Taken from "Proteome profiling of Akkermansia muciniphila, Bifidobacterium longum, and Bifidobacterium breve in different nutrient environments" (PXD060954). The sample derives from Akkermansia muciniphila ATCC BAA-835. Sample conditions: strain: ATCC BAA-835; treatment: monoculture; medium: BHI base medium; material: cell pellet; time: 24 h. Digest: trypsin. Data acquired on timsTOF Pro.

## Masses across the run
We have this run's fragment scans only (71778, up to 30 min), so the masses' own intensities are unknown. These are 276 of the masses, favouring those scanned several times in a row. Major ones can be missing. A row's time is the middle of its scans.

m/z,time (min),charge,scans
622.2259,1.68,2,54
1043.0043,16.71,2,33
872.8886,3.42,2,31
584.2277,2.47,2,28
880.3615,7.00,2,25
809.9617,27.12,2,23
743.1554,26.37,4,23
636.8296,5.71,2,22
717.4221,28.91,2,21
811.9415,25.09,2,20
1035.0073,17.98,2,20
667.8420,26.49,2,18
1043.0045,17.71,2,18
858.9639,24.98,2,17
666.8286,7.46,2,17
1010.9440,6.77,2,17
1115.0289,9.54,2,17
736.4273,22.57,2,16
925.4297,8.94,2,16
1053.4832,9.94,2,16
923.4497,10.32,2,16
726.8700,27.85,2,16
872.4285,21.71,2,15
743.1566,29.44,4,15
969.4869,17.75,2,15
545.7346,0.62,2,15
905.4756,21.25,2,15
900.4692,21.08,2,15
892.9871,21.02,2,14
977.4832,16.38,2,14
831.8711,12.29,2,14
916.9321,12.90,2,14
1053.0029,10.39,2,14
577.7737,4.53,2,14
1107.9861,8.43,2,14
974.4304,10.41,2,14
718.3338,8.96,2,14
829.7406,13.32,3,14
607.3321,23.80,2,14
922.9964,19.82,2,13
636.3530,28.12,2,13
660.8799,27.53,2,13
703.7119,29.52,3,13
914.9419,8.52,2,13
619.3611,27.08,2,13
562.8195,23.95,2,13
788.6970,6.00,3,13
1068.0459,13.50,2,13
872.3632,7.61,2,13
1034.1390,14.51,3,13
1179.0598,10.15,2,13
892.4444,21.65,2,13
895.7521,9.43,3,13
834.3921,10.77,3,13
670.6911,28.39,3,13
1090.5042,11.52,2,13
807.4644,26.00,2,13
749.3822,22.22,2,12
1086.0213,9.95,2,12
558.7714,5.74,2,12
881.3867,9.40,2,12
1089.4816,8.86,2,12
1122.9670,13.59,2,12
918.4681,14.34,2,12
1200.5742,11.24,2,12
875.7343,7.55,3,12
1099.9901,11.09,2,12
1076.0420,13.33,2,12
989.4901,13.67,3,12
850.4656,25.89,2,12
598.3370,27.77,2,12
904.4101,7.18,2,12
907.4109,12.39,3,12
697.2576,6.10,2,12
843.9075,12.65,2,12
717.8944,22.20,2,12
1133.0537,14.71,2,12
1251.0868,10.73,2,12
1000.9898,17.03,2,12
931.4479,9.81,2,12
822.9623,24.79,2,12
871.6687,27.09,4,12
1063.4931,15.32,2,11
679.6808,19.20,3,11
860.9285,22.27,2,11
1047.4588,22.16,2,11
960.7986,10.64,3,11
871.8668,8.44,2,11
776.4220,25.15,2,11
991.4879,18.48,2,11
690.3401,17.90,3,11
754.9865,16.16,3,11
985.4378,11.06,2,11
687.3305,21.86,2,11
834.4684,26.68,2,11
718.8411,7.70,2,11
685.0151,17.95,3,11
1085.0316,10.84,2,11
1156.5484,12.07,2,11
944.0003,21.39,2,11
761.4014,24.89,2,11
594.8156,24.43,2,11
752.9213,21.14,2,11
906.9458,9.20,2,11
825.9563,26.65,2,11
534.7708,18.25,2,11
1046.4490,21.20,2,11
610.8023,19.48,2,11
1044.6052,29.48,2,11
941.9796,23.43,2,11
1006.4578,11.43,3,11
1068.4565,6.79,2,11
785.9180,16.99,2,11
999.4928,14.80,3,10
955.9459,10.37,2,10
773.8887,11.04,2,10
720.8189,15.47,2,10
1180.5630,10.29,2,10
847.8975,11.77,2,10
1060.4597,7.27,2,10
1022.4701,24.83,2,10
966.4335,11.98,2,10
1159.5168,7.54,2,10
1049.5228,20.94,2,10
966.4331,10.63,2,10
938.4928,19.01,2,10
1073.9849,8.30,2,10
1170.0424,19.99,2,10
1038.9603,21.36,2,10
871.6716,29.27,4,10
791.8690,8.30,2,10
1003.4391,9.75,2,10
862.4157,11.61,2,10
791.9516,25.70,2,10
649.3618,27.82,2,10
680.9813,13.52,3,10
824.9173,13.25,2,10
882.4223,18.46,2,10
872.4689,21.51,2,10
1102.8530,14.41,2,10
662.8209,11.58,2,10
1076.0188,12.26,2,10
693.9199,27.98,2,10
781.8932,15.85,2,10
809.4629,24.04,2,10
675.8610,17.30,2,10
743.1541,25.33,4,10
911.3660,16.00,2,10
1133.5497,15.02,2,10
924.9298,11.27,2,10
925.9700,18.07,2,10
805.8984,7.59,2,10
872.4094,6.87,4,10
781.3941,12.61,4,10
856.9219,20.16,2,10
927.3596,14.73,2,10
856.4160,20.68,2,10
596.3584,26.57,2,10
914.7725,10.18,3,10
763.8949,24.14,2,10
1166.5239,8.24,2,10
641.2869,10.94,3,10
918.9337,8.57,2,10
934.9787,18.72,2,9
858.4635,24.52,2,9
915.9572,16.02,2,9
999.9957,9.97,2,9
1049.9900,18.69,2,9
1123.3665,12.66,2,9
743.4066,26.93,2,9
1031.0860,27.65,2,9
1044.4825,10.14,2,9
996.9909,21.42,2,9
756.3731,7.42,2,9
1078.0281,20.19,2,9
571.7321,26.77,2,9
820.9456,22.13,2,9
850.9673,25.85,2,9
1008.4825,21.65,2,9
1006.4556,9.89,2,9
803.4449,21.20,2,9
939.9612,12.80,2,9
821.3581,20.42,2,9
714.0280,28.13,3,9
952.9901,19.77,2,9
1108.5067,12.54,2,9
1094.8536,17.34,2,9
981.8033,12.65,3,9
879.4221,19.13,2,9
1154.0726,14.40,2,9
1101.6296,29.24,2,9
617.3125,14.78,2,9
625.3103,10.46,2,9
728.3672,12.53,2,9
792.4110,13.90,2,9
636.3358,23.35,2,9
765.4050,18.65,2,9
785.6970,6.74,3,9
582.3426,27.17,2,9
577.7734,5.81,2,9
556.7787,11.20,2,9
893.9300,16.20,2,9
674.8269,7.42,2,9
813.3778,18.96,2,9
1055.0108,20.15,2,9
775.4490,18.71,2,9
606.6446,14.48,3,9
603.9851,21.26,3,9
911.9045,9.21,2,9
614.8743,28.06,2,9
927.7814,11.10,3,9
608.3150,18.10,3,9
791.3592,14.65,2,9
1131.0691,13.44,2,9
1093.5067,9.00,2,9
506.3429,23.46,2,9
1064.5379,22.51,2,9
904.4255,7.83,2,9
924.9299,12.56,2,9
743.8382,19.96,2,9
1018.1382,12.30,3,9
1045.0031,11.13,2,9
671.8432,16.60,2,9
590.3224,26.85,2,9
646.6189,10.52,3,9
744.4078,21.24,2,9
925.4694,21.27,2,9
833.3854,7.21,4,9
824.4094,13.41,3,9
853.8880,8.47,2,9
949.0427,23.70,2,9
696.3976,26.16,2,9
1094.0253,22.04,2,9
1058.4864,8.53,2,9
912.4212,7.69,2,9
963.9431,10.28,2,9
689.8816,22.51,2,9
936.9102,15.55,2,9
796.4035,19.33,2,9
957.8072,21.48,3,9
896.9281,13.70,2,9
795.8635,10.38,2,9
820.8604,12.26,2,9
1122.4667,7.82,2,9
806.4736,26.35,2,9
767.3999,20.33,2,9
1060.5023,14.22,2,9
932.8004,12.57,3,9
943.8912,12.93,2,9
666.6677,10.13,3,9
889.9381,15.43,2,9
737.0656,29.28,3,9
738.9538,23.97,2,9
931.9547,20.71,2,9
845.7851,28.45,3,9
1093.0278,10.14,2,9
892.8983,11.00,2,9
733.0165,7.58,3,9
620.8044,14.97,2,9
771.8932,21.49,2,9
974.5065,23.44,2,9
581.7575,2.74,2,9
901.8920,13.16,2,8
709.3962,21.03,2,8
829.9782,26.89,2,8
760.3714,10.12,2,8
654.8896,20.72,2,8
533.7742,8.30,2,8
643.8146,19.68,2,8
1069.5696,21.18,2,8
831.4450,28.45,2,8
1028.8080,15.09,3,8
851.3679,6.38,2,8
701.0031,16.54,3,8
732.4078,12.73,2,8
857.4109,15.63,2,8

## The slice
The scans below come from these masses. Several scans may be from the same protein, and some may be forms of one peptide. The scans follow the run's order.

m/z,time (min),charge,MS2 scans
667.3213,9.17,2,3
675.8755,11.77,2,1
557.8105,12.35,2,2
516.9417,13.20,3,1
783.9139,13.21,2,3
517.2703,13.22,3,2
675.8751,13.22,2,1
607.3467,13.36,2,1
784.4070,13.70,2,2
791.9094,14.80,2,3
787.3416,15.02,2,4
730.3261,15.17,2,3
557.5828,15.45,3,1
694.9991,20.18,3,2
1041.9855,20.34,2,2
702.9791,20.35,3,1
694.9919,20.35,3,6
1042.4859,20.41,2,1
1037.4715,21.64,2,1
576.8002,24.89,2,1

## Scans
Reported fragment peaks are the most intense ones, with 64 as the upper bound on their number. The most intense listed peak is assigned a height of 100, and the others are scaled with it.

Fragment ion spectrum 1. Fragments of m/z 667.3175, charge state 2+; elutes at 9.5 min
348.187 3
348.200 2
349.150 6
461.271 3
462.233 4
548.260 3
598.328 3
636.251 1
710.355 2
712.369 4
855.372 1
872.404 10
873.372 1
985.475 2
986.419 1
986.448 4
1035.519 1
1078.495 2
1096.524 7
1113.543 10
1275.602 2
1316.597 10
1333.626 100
Fragment assignments:
- y3 +NSK, 348.187
- y4 +I, 461.271
- y5 +H, 598.328
- y6 +N, 712.369
- y7 +C[Carbamidomethyl], 872.404
- y8 +I, 985.475
- y9 +Q, 1113.543
- b3 +GYQ, 349.150
- b4 +I, 462.233
- b7 +C[Carbamidomethyl]NH, 873.372
- b8 +I, 986.448
- y9-NH3, 1096.524
- prec, 1333.626
Candidate peptides:
* GYQIC[Carbamidomethyl]NHINSK | 99%
From: Transcriptional regulator, DeoR family (Amuc_0468, B2UNT6)

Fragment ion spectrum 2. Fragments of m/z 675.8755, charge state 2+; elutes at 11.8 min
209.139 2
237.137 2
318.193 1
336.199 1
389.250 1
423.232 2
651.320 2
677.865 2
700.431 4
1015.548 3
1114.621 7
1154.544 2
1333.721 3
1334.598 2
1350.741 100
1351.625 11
Fragment assignments:
- y3 +LTR, 389.250
- y6 +PTL, 700.431
- y9 +SNN, 1015.548
- y10 +V, 1114.621
- b2 +HV, 237.137
- b3 +V, 336.199
- b4 +S, 423.232
- b6 +NN, 651.320
- b3-H2O, 318.193
- a2, 209.139
- prec, 1350.741
Candidate peptides:
* HVVSNNPTLLTR | 90%
From: Transcriptional regulator, DeoR family (Amuc_0468, B2UNT6)

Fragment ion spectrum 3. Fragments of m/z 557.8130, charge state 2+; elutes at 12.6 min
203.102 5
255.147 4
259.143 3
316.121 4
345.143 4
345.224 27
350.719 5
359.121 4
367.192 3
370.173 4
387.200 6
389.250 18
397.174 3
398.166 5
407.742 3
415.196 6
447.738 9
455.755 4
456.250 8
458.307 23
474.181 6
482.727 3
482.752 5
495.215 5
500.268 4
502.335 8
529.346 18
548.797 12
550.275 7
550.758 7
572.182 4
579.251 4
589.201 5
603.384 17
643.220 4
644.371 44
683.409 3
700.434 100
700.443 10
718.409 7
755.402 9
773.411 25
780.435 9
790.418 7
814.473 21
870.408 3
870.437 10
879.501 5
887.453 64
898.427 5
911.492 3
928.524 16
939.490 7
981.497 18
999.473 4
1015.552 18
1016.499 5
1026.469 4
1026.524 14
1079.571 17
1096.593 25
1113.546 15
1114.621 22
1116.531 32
Against scan 2, the neutral mass is about 236.12 Da lighter. Shared peaks include scan 2's y3, y6 and y9. Moved by the same mass: that scan's b6 to 415.196 (b4 here).
Fragment assignments:
- y3 +LTR, 389.250
- y4 +L, 502.335
- y5 +T, 603.384
- y6 +P, 700.434
- y6++, 350.719
- y7 +N, 814.473
- y7++, 407.742
- y8 +N, 928.524
- y9 +S, 1015.552
- b4, 415.196
- y2-NH3, 259.143
- y6-NH3, 683.409
- y8-NH3, 911.492
- y8-H2O++, 455.755
- y8-NH3++, 456.250
- b4-NH3, 398.166
- b5-NH3, 495.215
- a4, 387.200
- prec, 1114.621
Candidate peptides:
* VSNNPTLLTR | 99%
From: Transcriptional regulator, DeoR family (Amuc_0468, B2UNT6)

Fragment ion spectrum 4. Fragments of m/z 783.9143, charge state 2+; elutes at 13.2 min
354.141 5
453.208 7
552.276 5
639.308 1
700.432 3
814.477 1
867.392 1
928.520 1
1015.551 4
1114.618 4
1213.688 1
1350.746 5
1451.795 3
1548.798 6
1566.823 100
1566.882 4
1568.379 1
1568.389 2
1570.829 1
Relative to scan 2, this peptide measures about 216.08 Da heavier. The peaks in common include that scan's y6, y9 and y10. Shifted by that mass: scan 2's b2 to 453.208 (b4 here), b3 to 552.276 (b5 here), b4 to 639.308 (b6 here), b6 to 867.392 (b8 here).
Fragment assignments:
- y6, 700.432
- y7 +N, 814.477
- y8 +N, 928.520
- y9 +S, 1015.551
- y10 +V, 1114.618
- y11 +V, 1213.688
- y12 +H, 1350.746
- y13 +T, 1451.795
- b3 +DTH, 354.141
- b4 +V, 453.208
- b5 +V, 552.276
- b6 +S, 639.308
- b8 +NN, 867.392
- prec, 1566.823
Candidate peptides:
* DTHVVSNNPTLLTR | 99%
From: Transcriptional regulator, DeoR family (Amuc_0468, B2UNT6)

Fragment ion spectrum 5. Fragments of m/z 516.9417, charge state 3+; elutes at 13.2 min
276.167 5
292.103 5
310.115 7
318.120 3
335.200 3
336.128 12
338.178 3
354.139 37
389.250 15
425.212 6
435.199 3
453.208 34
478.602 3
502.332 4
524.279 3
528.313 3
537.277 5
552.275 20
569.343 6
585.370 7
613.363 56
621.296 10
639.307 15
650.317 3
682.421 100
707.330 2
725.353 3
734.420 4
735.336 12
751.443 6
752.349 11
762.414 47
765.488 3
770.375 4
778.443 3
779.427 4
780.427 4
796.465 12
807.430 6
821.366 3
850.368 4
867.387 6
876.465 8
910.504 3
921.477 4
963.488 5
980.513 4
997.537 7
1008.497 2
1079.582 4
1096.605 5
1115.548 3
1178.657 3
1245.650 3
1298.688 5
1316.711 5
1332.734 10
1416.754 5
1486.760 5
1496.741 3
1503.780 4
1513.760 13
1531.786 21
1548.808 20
Relative to scan 4, the neutral mass is about 18.01 Da lighter. Shared peaks include that scan's b3, b4, b5, b6 and b8. Shifted by that mass: that scan's y6 to 682.421, y7 to 796.465, y8 to 910.504, y9 to 997.537, y10 to 1096.605.
Fragment assignments:
- y2 +TR, 276.167
- y3 +L, 389.250
- y4 +L, 502.332
- y5 +T[Dehydrated], 585.370
- y6 +P, 682.421
- y7 +N, 796.465
- y8 +N, 910.504
- y9 +S, 997.537
- y10 +V, 1096.605
- y12 +HV, 1332.734
- y13+++ +T, 478.602
- b3 +DTH, 354.139
- b4 +V, 453.208
- b5 +V, 552.275
- b6 +S, 639.307
- b8 +NN, 867.387
- y9-NH3, 980.513
- y10-NH3, 1079.582
- y11-NH3, 1178.657
- y13-NH3, 1416.754
- b3-H2O, 336.128
- b4-H2O, 435.199
- b6-H2O, 621.296
- b7-H2O, 735.336
- b8-NH3, 850.368
- a4, 425.212
- a5, 524.279
- prec, 1548.808
- int. THV, 338.178
Candidate peptides:
* DTHVVSNNPT[Dehydrated]LLTR | 90%
From: Transcriptional regulator, DeoR family (Amuc_0468, B2UNT6)

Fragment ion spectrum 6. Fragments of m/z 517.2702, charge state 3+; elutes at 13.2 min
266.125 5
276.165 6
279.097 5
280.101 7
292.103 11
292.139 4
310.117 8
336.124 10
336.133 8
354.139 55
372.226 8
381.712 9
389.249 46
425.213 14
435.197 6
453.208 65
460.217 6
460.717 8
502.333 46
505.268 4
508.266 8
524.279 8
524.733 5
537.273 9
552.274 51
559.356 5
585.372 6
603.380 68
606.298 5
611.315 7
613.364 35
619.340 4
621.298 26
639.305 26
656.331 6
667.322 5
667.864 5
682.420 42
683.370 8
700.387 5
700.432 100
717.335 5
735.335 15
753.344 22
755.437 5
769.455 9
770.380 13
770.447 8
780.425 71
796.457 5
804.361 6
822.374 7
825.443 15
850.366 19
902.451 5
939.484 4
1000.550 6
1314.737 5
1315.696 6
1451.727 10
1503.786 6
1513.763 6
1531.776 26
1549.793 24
Relative to scan 4, the neutral mass is about 17.03 Da lighter. Shared peaks include that scan's b3, b4, b5, b6 and y6. Shifted by that mass: that scan's b8 to 850.366.
Fragment assignments:
- y2 +TR, 276.165
- y3 +L, 389.249
- y4 +L, 502.333
- y5 +T, 603.380
- y6 +P, 700.432
- b3 +DTH, 354.139
- b4 +V, 453.208
- b5 +V, 552.274
- b6 +S, 639.305
- b7 +N, 753.344
- b8 +N[Ammonia-loss], 850.366
- b10++ +PT, 524.733
- y3-NH3, 372.226
- y5-H2O, 585.372
- y6-H2O, 682.420
- y7-NH3, 780.425
- y12-H2O, 1315.696
- b3-H2O, 336.133
- b4-H2O, 435.197
- b6-H2O, 621.298
- b7-H2O, 735.335
- a4, 425.213
- a5, 524.279
- a6, 611.315
- a8, 822.374
- prec, 1549.793
Candidate peptides:
* DTHVVSNN[Ammonia-loss]PTLLTR | 90%
From: Transcriptional regulator, DeoR family (Amuc_0468, B2UNT6)

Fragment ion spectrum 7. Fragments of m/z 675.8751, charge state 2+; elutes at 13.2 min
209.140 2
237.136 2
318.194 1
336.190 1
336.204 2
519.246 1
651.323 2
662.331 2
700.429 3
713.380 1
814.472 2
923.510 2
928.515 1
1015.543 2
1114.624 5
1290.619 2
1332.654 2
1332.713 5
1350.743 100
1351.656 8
Same precursor as scan 2. Recurring here: scan 2's b2, b3, b6, y6, y9 and y10.
Fragment assignments:
- y6, 700.429
- y7 +N, 814.472
- y8 +N, 928.515
- y9 +S, 1015.543
- y10 +V, 1114.624
- b2 +HV, 237.136
- b3 +V, 336.204
- b6 +SNN, 651.323
- b3-H2O, 318.194
- a2, 209.140
- prec, 1350.743
Candidate peptides:
* HVVSNNPTLLTR | 90%
From: Transcriptional regulator, DeoR family (Amuc_0468, B2UNT6)

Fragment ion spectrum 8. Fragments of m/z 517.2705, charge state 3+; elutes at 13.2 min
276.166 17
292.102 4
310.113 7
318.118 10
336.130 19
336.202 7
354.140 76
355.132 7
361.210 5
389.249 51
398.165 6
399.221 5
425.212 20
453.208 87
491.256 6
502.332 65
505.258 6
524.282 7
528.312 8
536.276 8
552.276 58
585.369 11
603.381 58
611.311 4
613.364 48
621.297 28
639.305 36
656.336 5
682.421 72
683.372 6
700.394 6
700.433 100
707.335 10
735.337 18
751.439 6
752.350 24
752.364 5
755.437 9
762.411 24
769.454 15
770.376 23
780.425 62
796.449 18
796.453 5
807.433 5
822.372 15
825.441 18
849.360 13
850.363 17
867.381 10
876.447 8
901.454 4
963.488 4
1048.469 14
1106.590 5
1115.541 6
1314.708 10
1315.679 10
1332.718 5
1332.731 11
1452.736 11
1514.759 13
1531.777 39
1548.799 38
The same precursor as scan 6 and at about the same time. Recurring here: that scan's b5, b6, b8, y2, y3, y4, y5 and y6.
Fragment assignments:
- y2 +TR, 276.166
- y3 +L, 389.249
- y4 +L, 502.332
- y5 +T, 603.381
- y6 +P, 700.433
- b3 +DTH, 354.140
- b4 +V, 453.208
- b5 +V, 552.276
- b6 +S, 639.305
- b8 +NN[Ammonia-loss], 850.363
- b10 +PT, 1048.469
- y5-H2O, 585.369
- y6-H2O, 682.421
- y7-NH3, 780.425
- y9-NH3++, 491.256
- b3-H2O, 336.130
- b6-H2O, 621.297
- b7-H2O, 735.337
- a4, 425.212
- a5, 524.282
- a6, 611.311
- a8, 822.372
- int. HVV, 336.202
- int. VSNN[Ammonia-loss], 398.165
Candidate peptides:
* DTHVVSNN[Ammonia-loss]PTLLTR | 75%
From: Transcriptional regulator, DeoR family (Amuc_0468, B2UNT6), if the peptide is right

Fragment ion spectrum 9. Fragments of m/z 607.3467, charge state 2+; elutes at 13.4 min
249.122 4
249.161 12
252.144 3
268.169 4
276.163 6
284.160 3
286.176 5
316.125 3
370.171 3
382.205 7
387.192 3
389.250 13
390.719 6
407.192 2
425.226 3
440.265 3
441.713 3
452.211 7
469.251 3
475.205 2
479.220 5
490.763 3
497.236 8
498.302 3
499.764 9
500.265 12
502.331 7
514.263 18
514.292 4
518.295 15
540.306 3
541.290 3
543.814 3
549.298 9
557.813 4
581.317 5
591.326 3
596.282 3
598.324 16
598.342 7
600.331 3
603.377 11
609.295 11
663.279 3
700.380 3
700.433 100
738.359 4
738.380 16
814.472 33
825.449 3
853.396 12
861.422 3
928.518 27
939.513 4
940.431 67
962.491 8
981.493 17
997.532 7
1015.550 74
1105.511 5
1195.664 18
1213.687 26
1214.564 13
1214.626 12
Compared with scan 3, this peptide measures about 99.07 Da heavier. The peaks in common include that scan's y3, y4, y5, y6, y7, y8 and y9. Moved by the same mass: scan 3's b4 to 514.263 (b5 here).
Fragment assignments:
- y2 +TR, 276.163
- y3 +L, 389.250
- y4 +L, 502.331
- y5 +T, 603.377
- y6 +P, 700.433
- y7 +N, 814.472
- y8 +N, 928.518
- y9 +S, 1015.550
- y10++ +V, 557.813
- b3 +VVS, 286.176
- b5 +NN, 514.263
- b8 +PTL, 825.449
- y9-H2O, 997.532
- y9-NH3++, 499.764
- y10-NH3++, 549.298
- b3-H2O, 268.169
- b4-H2O, 382.205
- b5-NH3, 497.236
- prec-H2O++, 598.342
- prec, 1213.687
- int. SNN, 316.125
Candidate peptides:
* VVSNNPTLLTR | 99%
From: Transcriptional regulator, DeoR family (Amuc_0468, B2UNT6)

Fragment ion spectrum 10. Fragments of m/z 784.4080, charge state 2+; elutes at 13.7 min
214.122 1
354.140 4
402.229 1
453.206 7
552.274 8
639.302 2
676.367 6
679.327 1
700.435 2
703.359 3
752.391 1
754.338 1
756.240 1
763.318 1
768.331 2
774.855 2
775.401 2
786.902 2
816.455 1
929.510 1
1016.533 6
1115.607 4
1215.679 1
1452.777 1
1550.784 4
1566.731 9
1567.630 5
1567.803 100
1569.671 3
Against scan 4, the neutral mass is about 0.99 Da heavier. Shared peaks include scan 4's b3, b4, b5, b6 and y6. Moved by the same mass: scan 4's y8 to 929.510, y9 to 1016.533, y10 to 1115.607, y13 to 1452.777.
Fragment assignments:
- y6, 700.435
- y8 +N[Deamidated]N, 929.510
- y9 +S, 1016.533
- y10 +V, 1115.607
- y12++ +HV, 676.367
- y13 +T, 1452.777
- b3 +DTH, 354.140
- b4 +V, 453.206
- b5 +V, 552.274
- b6 +S, 639.302
- b7 +N[Deamidated], 754.338
- prec-H2O++, 775.401
- prec, 1567.803
Candidate peptides:
* DTHVVSN[Deamidated]NPTLLTR | 98%
From: Transcriptional regulator, DeoR family (Amuc_0468, B2UNT6)

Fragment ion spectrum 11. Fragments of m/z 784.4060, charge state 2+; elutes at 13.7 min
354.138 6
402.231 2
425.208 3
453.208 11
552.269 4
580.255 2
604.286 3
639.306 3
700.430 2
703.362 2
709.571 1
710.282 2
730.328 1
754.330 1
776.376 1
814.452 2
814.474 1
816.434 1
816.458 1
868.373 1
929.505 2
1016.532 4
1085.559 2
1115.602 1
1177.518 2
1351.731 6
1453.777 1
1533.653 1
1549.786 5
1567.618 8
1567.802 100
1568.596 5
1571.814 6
Same precursor as scan 10 and at about the same time. Shared peaks include scan 10's b4, b5, b6, b7, y6, y8, y9 and y10.
Fragment assignments:
- y6, 700.430
- y7 +N, 814.474
- y8 +N[Deamidated], 929.505
- y9 +S, 1016.532
- y10 +V, 1115.602
- y12 +HV, 1351.731
- b3 +DTH, 354.138
- b4 +V, 453.208
- b5 +V, 552.269
- b6 +S, 639.306
- b7 +N[Deamidated], 754.330
- b8 +N, 868.373
- prec, 1567.802
Candidate peptides:
* DTHVVSN[Deamidated]NPTLLTR | 99%
From: Transcriptional regulator, DeoR family (Amuc_0468, B2UNT6)

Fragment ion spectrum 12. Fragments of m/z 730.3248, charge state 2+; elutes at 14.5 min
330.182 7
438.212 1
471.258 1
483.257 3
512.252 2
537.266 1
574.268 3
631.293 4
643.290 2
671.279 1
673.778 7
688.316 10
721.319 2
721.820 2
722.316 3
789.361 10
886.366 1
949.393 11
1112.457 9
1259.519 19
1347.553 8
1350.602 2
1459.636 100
Fragment assignments:
- y4, 574.268
- y5 +G, 631.293
- y6 +G, 688.316
- y7 +T, 789.361
- y8 +C[Carbamidomethyl], 949.393
- y9 +Y, 1112.457
- y10 +F, 1259.519
- y11++ +S, 673.778
- b5, 671.279
- b8 +TGG, 886.366
- b3-H2O, 330.182
- a5, 643.290
- prec-H2O++, 721.319
- prec-NH3++, 721.820
- prec, 1459.636
- prec-NH3++ 13C, 722.316
Candidate peptides:
* LSFYC[Carbamidomethyl]TGGHFDR | 99%
From: Transcriptional regulator, DeoR family (Amuc_0468, B2UNT6)

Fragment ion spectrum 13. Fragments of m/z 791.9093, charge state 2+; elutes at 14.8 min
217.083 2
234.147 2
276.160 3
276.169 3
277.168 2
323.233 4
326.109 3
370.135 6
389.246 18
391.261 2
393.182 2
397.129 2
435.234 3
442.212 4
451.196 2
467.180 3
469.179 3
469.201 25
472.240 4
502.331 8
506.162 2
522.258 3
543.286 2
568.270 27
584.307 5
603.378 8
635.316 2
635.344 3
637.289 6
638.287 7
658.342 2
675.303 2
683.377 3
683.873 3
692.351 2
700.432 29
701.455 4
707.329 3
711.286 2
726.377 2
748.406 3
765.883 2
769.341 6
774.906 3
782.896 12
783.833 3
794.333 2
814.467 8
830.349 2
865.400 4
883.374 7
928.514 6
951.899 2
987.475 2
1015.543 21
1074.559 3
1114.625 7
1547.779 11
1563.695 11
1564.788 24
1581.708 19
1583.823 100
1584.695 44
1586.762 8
Against scan 4, this peptide measures about 15.99 Da heavier. Shared peaks include that scan's y6, y7, y8, y9 and y10. Moved by the same mass: that scan's b3 to 370.135, b4 to 469.201, b5 to 568.270, b8 to 883.374.
Fragment assignments:
- y2 +TR, 276.169
- y3 +L, 389.246
- y4 +L, 502.331
- y5 +T, 603.378
- y6 +P, 700.432
- y7 +N, 814.467
- y8 +N, 928.514
- y9 +S, 1015.543
- y10 +V, 1114.625
- y12++ +H[Oxidation]V, 683.873
- b2 +DT, 217.083
- b3 +H[Oxidation], 370.135
- b4 +V, 469.201
- b5 +V, 568.270
- b7 +SN, 769.341
- b8 +N, 883.374
- b4-H2O, 451.196
- b6-H2O, 637.289
- prec-H2O++, 782.896
Candidate peptides:
* DTH[Oxidation]VVSNNPTLLTR | 90%
From: Transcriptional regulator, DeoR family (Amuc_0468, B2UNT6)

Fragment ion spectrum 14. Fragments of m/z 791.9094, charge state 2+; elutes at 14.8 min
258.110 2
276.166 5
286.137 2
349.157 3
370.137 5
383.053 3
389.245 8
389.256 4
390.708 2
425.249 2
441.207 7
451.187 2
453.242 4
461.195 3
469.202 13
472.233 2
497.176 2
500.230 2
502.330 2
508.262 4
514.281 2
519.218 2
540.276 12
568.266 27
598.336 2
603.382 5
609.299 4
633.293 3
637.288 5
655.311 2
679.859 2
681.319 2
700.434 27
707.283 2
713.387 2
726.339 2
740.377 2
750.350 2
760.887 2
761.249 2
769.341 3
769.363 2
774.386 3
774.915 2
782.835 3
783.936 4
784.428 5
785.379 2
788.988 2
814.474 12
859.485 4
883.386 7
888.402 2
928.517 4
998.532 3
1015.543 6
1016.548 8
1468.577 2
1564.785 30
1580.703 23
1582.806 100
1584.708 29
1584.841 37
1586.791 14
The same precursor as scan 13 and at about the same time. Shared peaks include that scan's y2, y3, y4, y5, y6, y7, y8 and y9.
Fragment assignments:
- y2 +TR, 276.166
- y3 +L, 389.256
- y4 +L, 502.330
- y5 +T, 603.382
- y6 +P, 700.434
- y7 +N, 814.474
- y8 +N, 928.517
- y9 +S, 1015.543
- b3 +DTH[Oxidation], 370.137
- b4 +V, 469.202
- b5 +V, 568.266
- b6 +S, 655.311
- b7 +N, 769.341
- b8 +N, 883.386
- y9-NH3, 998.532
- y11-H2O++, 598.336
- b4-H2O, 451.187
- b6-H2O, 637.288
- a4, 441.207
- a5, 540.276
- prec, 1582.806
- int. TH[Oxidation]VV, 453.242
Candidate peptides:
* DTH[Oxidation]VVSNNPTLLTR | 70%
From: Transcriptional regulator, DeoR family (Amuc_0468, B2UNT6), if the peptide is right

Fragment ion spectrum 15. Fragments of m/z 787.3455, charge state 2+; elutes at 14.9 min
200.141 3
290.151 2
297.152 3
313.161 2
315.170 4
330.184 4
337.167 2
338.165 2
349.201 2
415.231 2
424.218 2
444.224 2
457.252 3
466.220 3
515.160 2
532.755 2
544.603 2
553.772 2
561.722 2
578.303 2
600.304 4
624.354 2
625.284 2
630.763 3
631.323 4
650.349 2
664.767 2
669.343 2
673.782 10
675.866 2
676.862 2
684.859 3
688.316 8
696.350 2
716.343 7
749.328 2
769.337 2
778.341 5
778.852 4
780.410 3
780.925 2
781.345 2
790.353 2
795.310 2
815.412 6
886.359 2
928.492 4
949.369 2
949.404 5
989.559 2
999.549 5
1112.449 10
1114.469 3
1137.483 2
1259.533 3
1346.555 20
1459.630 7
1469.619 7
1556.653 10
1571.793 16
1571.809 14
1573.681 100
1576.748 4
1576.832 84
Against scan 12, the neutral mass is about 114.04 Da heavier. The peaks in common include that scan's y6, y8, y9, y10 and y11++.
Fragment assignments:
- y2 +DR, 290.151
- y6, 688.316
- y8 +C[Carbamidomethyl]T, 949.404
- y9 +Y, 1112.449
- y10 +F, 1259.533
- y11 +S, 1346.555
- y11++, 673.782
- y12 +L, 1459.630
- b3 +NLS, 315.170
- b7, 886.359
- b10 +GGH, 1137.483
- y11-H2O++, 664.767
- b3-H2O, 297.152
- b4-H2O, 444.224
- a2, 200.141
- prec-H2O++, 778.341
- prec, 1573.681
Candidate peptides:
* NLSFYC[Carbamidomethyl]TGGHFDR | 99%
From: Transcriptional regulator, DeoR family (Amuc_0468, B2UNT6)

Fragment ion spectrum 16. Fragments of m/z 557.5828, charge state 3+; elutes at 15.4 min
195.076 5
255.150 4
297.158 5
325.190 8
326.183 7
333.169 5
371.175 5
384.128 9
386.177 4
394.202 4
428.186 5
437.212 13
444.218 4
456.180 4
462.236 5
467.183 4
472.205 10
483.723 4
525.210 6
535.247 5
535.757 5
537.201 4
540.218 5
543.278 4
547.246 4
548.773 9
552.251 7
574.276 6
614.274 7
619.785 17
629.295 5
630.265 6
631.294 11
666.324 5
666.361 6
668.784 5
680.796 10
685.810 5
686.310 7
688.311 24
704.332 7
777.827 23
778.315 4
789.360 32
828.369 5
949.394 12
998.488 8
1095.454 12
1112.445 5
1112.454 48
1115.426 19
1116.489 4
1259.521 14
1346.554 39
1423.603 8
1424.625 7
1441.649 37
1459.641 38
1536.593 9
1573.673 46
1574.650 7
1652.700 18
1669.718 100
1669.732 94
Against scan 15, the neutral mass is about 97.05 Da heavier. Recurring here: that scan's y6, y8, y9, y10, y11 and y12.
Fragment assignments:
- y3 +FDR, 437.212
- y4 +H, 574.276
- y5 +G, 631.294
- y6 +G, 688.311
- y7 +T, 789.360
- y8 +C[Carbamidomethyl], 949.394
- y9 +Y, 1112.454
- y10 +F, 1259.521
- y10++, 630.265
- y11 +S, 1346.554
- y12 +L, 1459.641
- y13 +N, 1573.673
- b3 +PNL, 325.190
- y5-NH3, 614.274
- y7-H2O++, 386.177
- b2-NH3, 195.076
- b4-H2O, 394.202
- b6-H2O, 704.332
- int. NLSF, 462.236
Candidate peptides:
* PNLSFYC[Carbamidomethyl]TGGHFDR | 99%
From: Transcriptional regulator, DeoR family (Amuc_0468, B2UNT6)

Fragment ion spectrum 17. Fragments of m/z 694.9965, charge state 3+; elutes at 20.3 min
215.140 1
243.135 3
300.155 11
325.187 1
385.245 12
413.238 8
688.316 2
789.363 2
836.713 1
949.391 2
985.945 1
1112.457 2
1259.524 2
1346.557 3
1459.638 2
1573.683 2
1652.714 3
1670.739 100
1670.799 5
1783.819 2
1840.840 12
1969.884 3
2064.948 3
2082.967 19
Relative to scan 16, the neutral mass is about 412.24 Da heavier. Shared peaks include scan 16's y6, y7, y8, y9, y10, y11, y12 and y13.
Fragment assignments:
- y6, 688.316
- y7 +T, 789.363
- y8 +C[Carbamidomethyl], 949.391
- y9 +Y, 1112.457
- y10 +F, 1259.524
- y11 +S, 1346.557
- y12 +L, 1459.638
- y13 +N, 1573.683
- y14 +P, 1670.739
- y15 +I, 1783.819
- y16 +G, 1840.840
- y17 +E, 1969.884
- b2 +LE, 243.135
- b3 +G, 300.155
- b4 +I, 413.238
- y14-H2O, 1652.714
- a2, 215.140
- a4, 385.245
- prec, 2082.967
- int. IPN, 325.187
Candidate peptides:
* LEGIPNLSFYC[Carbamidomethyl]TGGHFDR | 99%
From: Transcriptional regulator, DeoR family (Amuc_0468, B2UNT6)

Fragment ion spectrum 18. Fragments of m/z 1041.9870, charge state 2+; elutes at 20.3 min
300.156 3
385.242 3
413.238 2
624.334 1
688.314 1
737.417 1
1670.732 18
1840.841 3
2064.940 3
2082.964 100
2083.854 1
Same neutral mass as scan 17, in a different charge state and at about the same time. The peaks in common include scan 17's b3, b4, y6, y14 and y16.
Fragment assignments:
- y6, 688.314
- y14, 1670.732
- y16 +GI, 1840.841
- b3 +LEG, 300.156
- b4 +I, 413.238
- b6 +PN, 624.334
- b7 +L, 737.417
- a4, 385.242
- prec, 2082.964
Candidate peptides:
* LEGIPNLSFYC[Carbamidomethyl]TGGHFDR | 90%
From: Transcriptional regulator, DeoR family (Amuc_0468, B2UNT6)

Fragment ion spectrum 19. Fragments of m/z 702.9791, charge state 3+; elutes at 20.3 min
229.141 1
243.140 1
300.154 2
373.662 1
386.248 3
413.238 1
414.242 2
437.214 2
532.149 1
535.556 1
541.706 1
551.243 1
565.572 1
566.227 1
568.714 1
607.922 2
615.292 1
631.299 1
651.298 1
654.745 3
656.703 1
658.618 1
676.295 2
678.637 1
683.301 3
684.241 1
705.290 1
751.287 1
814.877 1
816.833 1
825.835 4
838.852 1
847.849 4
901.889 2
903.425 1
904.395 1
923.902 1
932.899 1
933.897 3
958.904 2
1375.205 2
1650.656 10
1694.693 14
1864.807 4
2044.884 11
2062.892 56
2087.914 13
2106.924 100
Fragment assignments: no assignments
Candidate peptides: unidentified

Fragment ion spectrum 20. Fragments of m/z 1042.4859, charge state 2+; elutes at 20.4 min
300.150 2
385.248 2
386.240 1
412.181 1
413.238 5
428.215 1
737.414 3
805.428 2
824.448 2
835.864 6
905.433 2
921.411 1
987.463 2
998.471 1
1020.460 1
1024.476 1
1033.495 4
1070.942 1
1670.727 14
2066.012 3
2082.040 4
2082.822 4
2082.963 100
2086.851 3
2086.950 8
Fragment assignments:
- y14, 1670.727
- y14++, 835.864
- b3 +LEG, 300.150
- b4 +I, 413.238
- b7 +PNL, 737.414
- b8 +S, 824.448
- prec, 2082.963
Candidate peptides:
* LEGIPNLSFYC[Carbamidomethyl]TGGHFDR with an M+1 precursor | 60%
From: Transcriptional regulator, DeoR family (Amuc_0468, B2UNT6), if the peptide is right

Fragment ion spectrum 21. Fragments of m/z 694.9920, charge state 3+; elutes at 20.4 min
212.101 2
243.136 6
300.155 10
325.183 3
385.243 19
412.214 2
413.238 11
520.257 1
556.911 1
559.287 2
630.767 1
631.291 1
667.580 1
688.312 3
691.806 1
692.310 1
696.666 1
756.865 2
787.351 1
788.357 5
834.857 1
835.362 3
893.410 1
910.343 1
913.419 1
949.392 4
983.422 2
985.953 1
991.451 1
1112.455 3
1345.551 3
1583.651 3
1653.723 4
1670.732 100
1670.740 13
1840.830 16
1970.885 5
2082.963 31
Same neutral mass as scan 18, at another charge and at about the same time. Recurring here: scan 18's b3, b4, y6, y14 and y16.
Fragment assignments:
- y5, 631.291
- y6 +G, 688.312
- y8 +C[Carbamidomethyl]T, 949.392
- y9 +Y, 1112.455
- y13++, 787.351
- y14 +P, 1670.740
- y16 +GI, 1840.830
- b2 +LE, 243.136
- b3 +G, 300.155
- b4 +I, 413.238
- y14-NH3, 1653.723
- a4, 385.243
- prec, 2082.963
- int. PNLSF, 559.287
Candidate peptides:
* LEGIPNLSFYC[Carbamidomethyl]TGGHFDR | 90%
From: Transcriptional regulator, DeoR family (Amuc_0468, B2UNT6)

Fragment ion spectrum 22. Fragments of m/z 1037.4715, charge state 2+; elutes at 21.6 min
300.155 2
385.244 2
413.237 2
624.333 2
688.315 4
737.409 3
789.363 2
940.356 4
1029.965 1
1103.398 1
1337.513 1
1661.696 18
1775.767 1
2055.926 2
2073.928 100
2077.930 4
Fragment assignments:
- y6, 688.315
- y7 +T, 789.363
- y8 +C[Trioxidation], 940.356
- y11 +SFY, 1337.513
- y14 +PNL, 1661.696
- b3 +LEG, 300.155
- b4 +I, 413.237
- b6 +PN, 624.333
- b7 +L, 737.409
- a4, 385.244
- prec, 2073.928
Candidate peptides:
* LEGIPNLSFYC[Trioxidation]TGGHFDR | 40%
From: Transcriptional regulator, DeoR family (Amuc_0468, B2UNT6), if the peptide is right

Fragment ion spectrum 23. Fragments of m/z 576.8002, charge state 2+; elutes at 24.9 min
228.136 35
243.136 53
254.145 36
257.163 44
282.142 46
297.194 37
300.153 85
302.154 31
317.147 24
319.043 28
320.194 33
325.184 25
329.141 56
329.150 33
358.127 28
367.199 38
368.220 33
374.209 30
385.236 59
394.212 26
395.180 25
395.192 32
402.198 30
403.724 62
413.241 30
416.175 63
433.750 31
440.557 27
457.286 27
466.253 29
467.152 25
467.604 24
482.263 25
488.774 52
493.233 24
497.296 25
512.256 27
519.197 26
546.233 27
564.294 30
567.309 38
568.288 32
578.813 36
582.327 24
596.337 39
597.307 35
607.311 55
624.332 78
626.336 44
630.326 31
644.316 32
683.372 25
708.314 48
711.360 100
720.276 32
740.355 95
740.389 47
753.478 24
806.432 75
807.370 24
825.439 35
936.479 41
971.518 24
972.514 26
Compared with scan 21, this peptide measures about 930.37 Da lighter. The peaks in common include that scan's b2, b3 and b4. Moved by the same mass: that scan's y14 to 740.355 (y6 here).
Fragment assignments:
- y2 +FY, 329.150
- y3 +S, 416.175
- y6 +PNL, 740.355
- b2 +LE, 243.136
- b3 +G, 300.153
- b4 +I, 413.241
- b6 +PN, 624.332
- b9 +LSF, 971.518
- b3-H2O, 282.142
- b6-NH3, 607.311
- b8-H2O, 806.432
- a6, 596.337
- prec-NH3++, 568.288
- int. IPN, 325.184
- b9 13C, 972.514
Candidate peptides:
* LEGIPNLSFY | 99%
From: Transcriptional regulator, DeoR family (Amuc_0468, B2UNT6)

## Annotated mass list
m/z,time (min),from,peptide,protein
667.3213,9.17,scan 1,GYQIC[Carbamidomethyl]NHINSK,"Transcriptional regulator, DeoR family (B2UNT6)"
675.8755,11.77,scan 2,HVVSNNPTLLTR,"Transcriptional regulator, DeoR family (B2UNT6)"
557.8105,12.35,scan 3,VSNNPTLLTR,"Transcriptional regulator, DeoR family (B2UNT6)"
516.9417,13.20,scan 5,DTHVVSNNPT[Dehydrated]LLTR,"Transcriptional regulator, DeoR family (B2UNT6)"
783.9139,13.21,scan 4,DTHVVSNNPTLLTR,"Transcriptional regulator, DeoR family (B2UNT6)"
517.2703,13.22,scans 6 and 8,DTHVVSNN[Ammonia-loss]PTLLTR,"Transcriptional regulator, DeoR family (B2UNT6)"
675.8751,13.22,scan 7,HVVSNNPTLLTR,"Transcriptional regulator, DeoR family (B2UNT6)"
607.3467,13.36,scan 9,VVSNNPTLLTR,"Transcriptional regulator, DeoR family (B2UNT6)"
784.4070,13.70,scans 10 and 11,DTHVVSN[Deamidated]NPTLLTR,"Transcriptional regulator, DeoR family (B2UNT6)"
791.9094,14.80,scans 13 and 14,DTH[Oxidation]VVSNNPTLLTR,"Transcriptional regulator, DeoR family (B2UNT6)"
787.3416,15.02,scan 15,NLSFYC[Carbamidomethyl]TGGHFDR,"Transcriptional regulator, DeoR family (B2UNT6)"
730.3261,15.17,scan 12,LSFYC[Carbamidomethyl]TGGHFDR,"Transcriptional regulator, DeoR family (B2UNT6)"
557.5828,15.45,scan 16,PNLSFYC[Carbamidomethyl]TGGHFDR,"Transcriptional regulator, DeoR family (B2UNT6)"
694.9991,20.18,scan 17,LEGIPNLSFYC[Carbamidomethyl]TGGHFDR,"Transcriptional regulator, DeoR family (B2UNT6)"
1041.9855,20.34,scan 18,LEGIPNLSFYC[Carbamidomethyl]TGGHFDR,"Transcriptional regulator, DeoR family (B2UNT6)"
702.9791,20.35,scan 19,not assigned,-
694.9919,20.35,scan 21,LEGIPNLSFYC[Carbamidomethyl]TGGHFDR,"Transcriptional regulator, DeoR family (B2UNT6)"
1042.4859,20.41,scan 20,LEGIPNLSFYC[Carbamidomethyl]TGGHFDR with an M+1 precursor (uncertain),"Transcriptional regulator, DeoR family (B2UNT6), if the peptide is right"
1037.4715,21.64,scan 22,LEGIPNLSFYC[Trioxidation]TGGHFDR (only a guess),"Transcriptional regulator, DeoR family (B2UNT6), if the peptide is right"
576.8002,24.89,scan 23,LEGIPNLSFY,"Transcriptional regulator, DeoR family (B2UNT6)"

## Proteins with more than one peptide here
- Scans 1, 2, 3, 4, 5, 6, 7, 9, 10, 11, 12, 13, 15, 16, 17, 18, 21 and 23: 10 peptides of Transcriptional regulator, DeoR family (Amuc_0468, B2UNT6). These scans cover residues 101-143 of its 249 residues. Scans 8, 14, 20 and 22 may belong here too.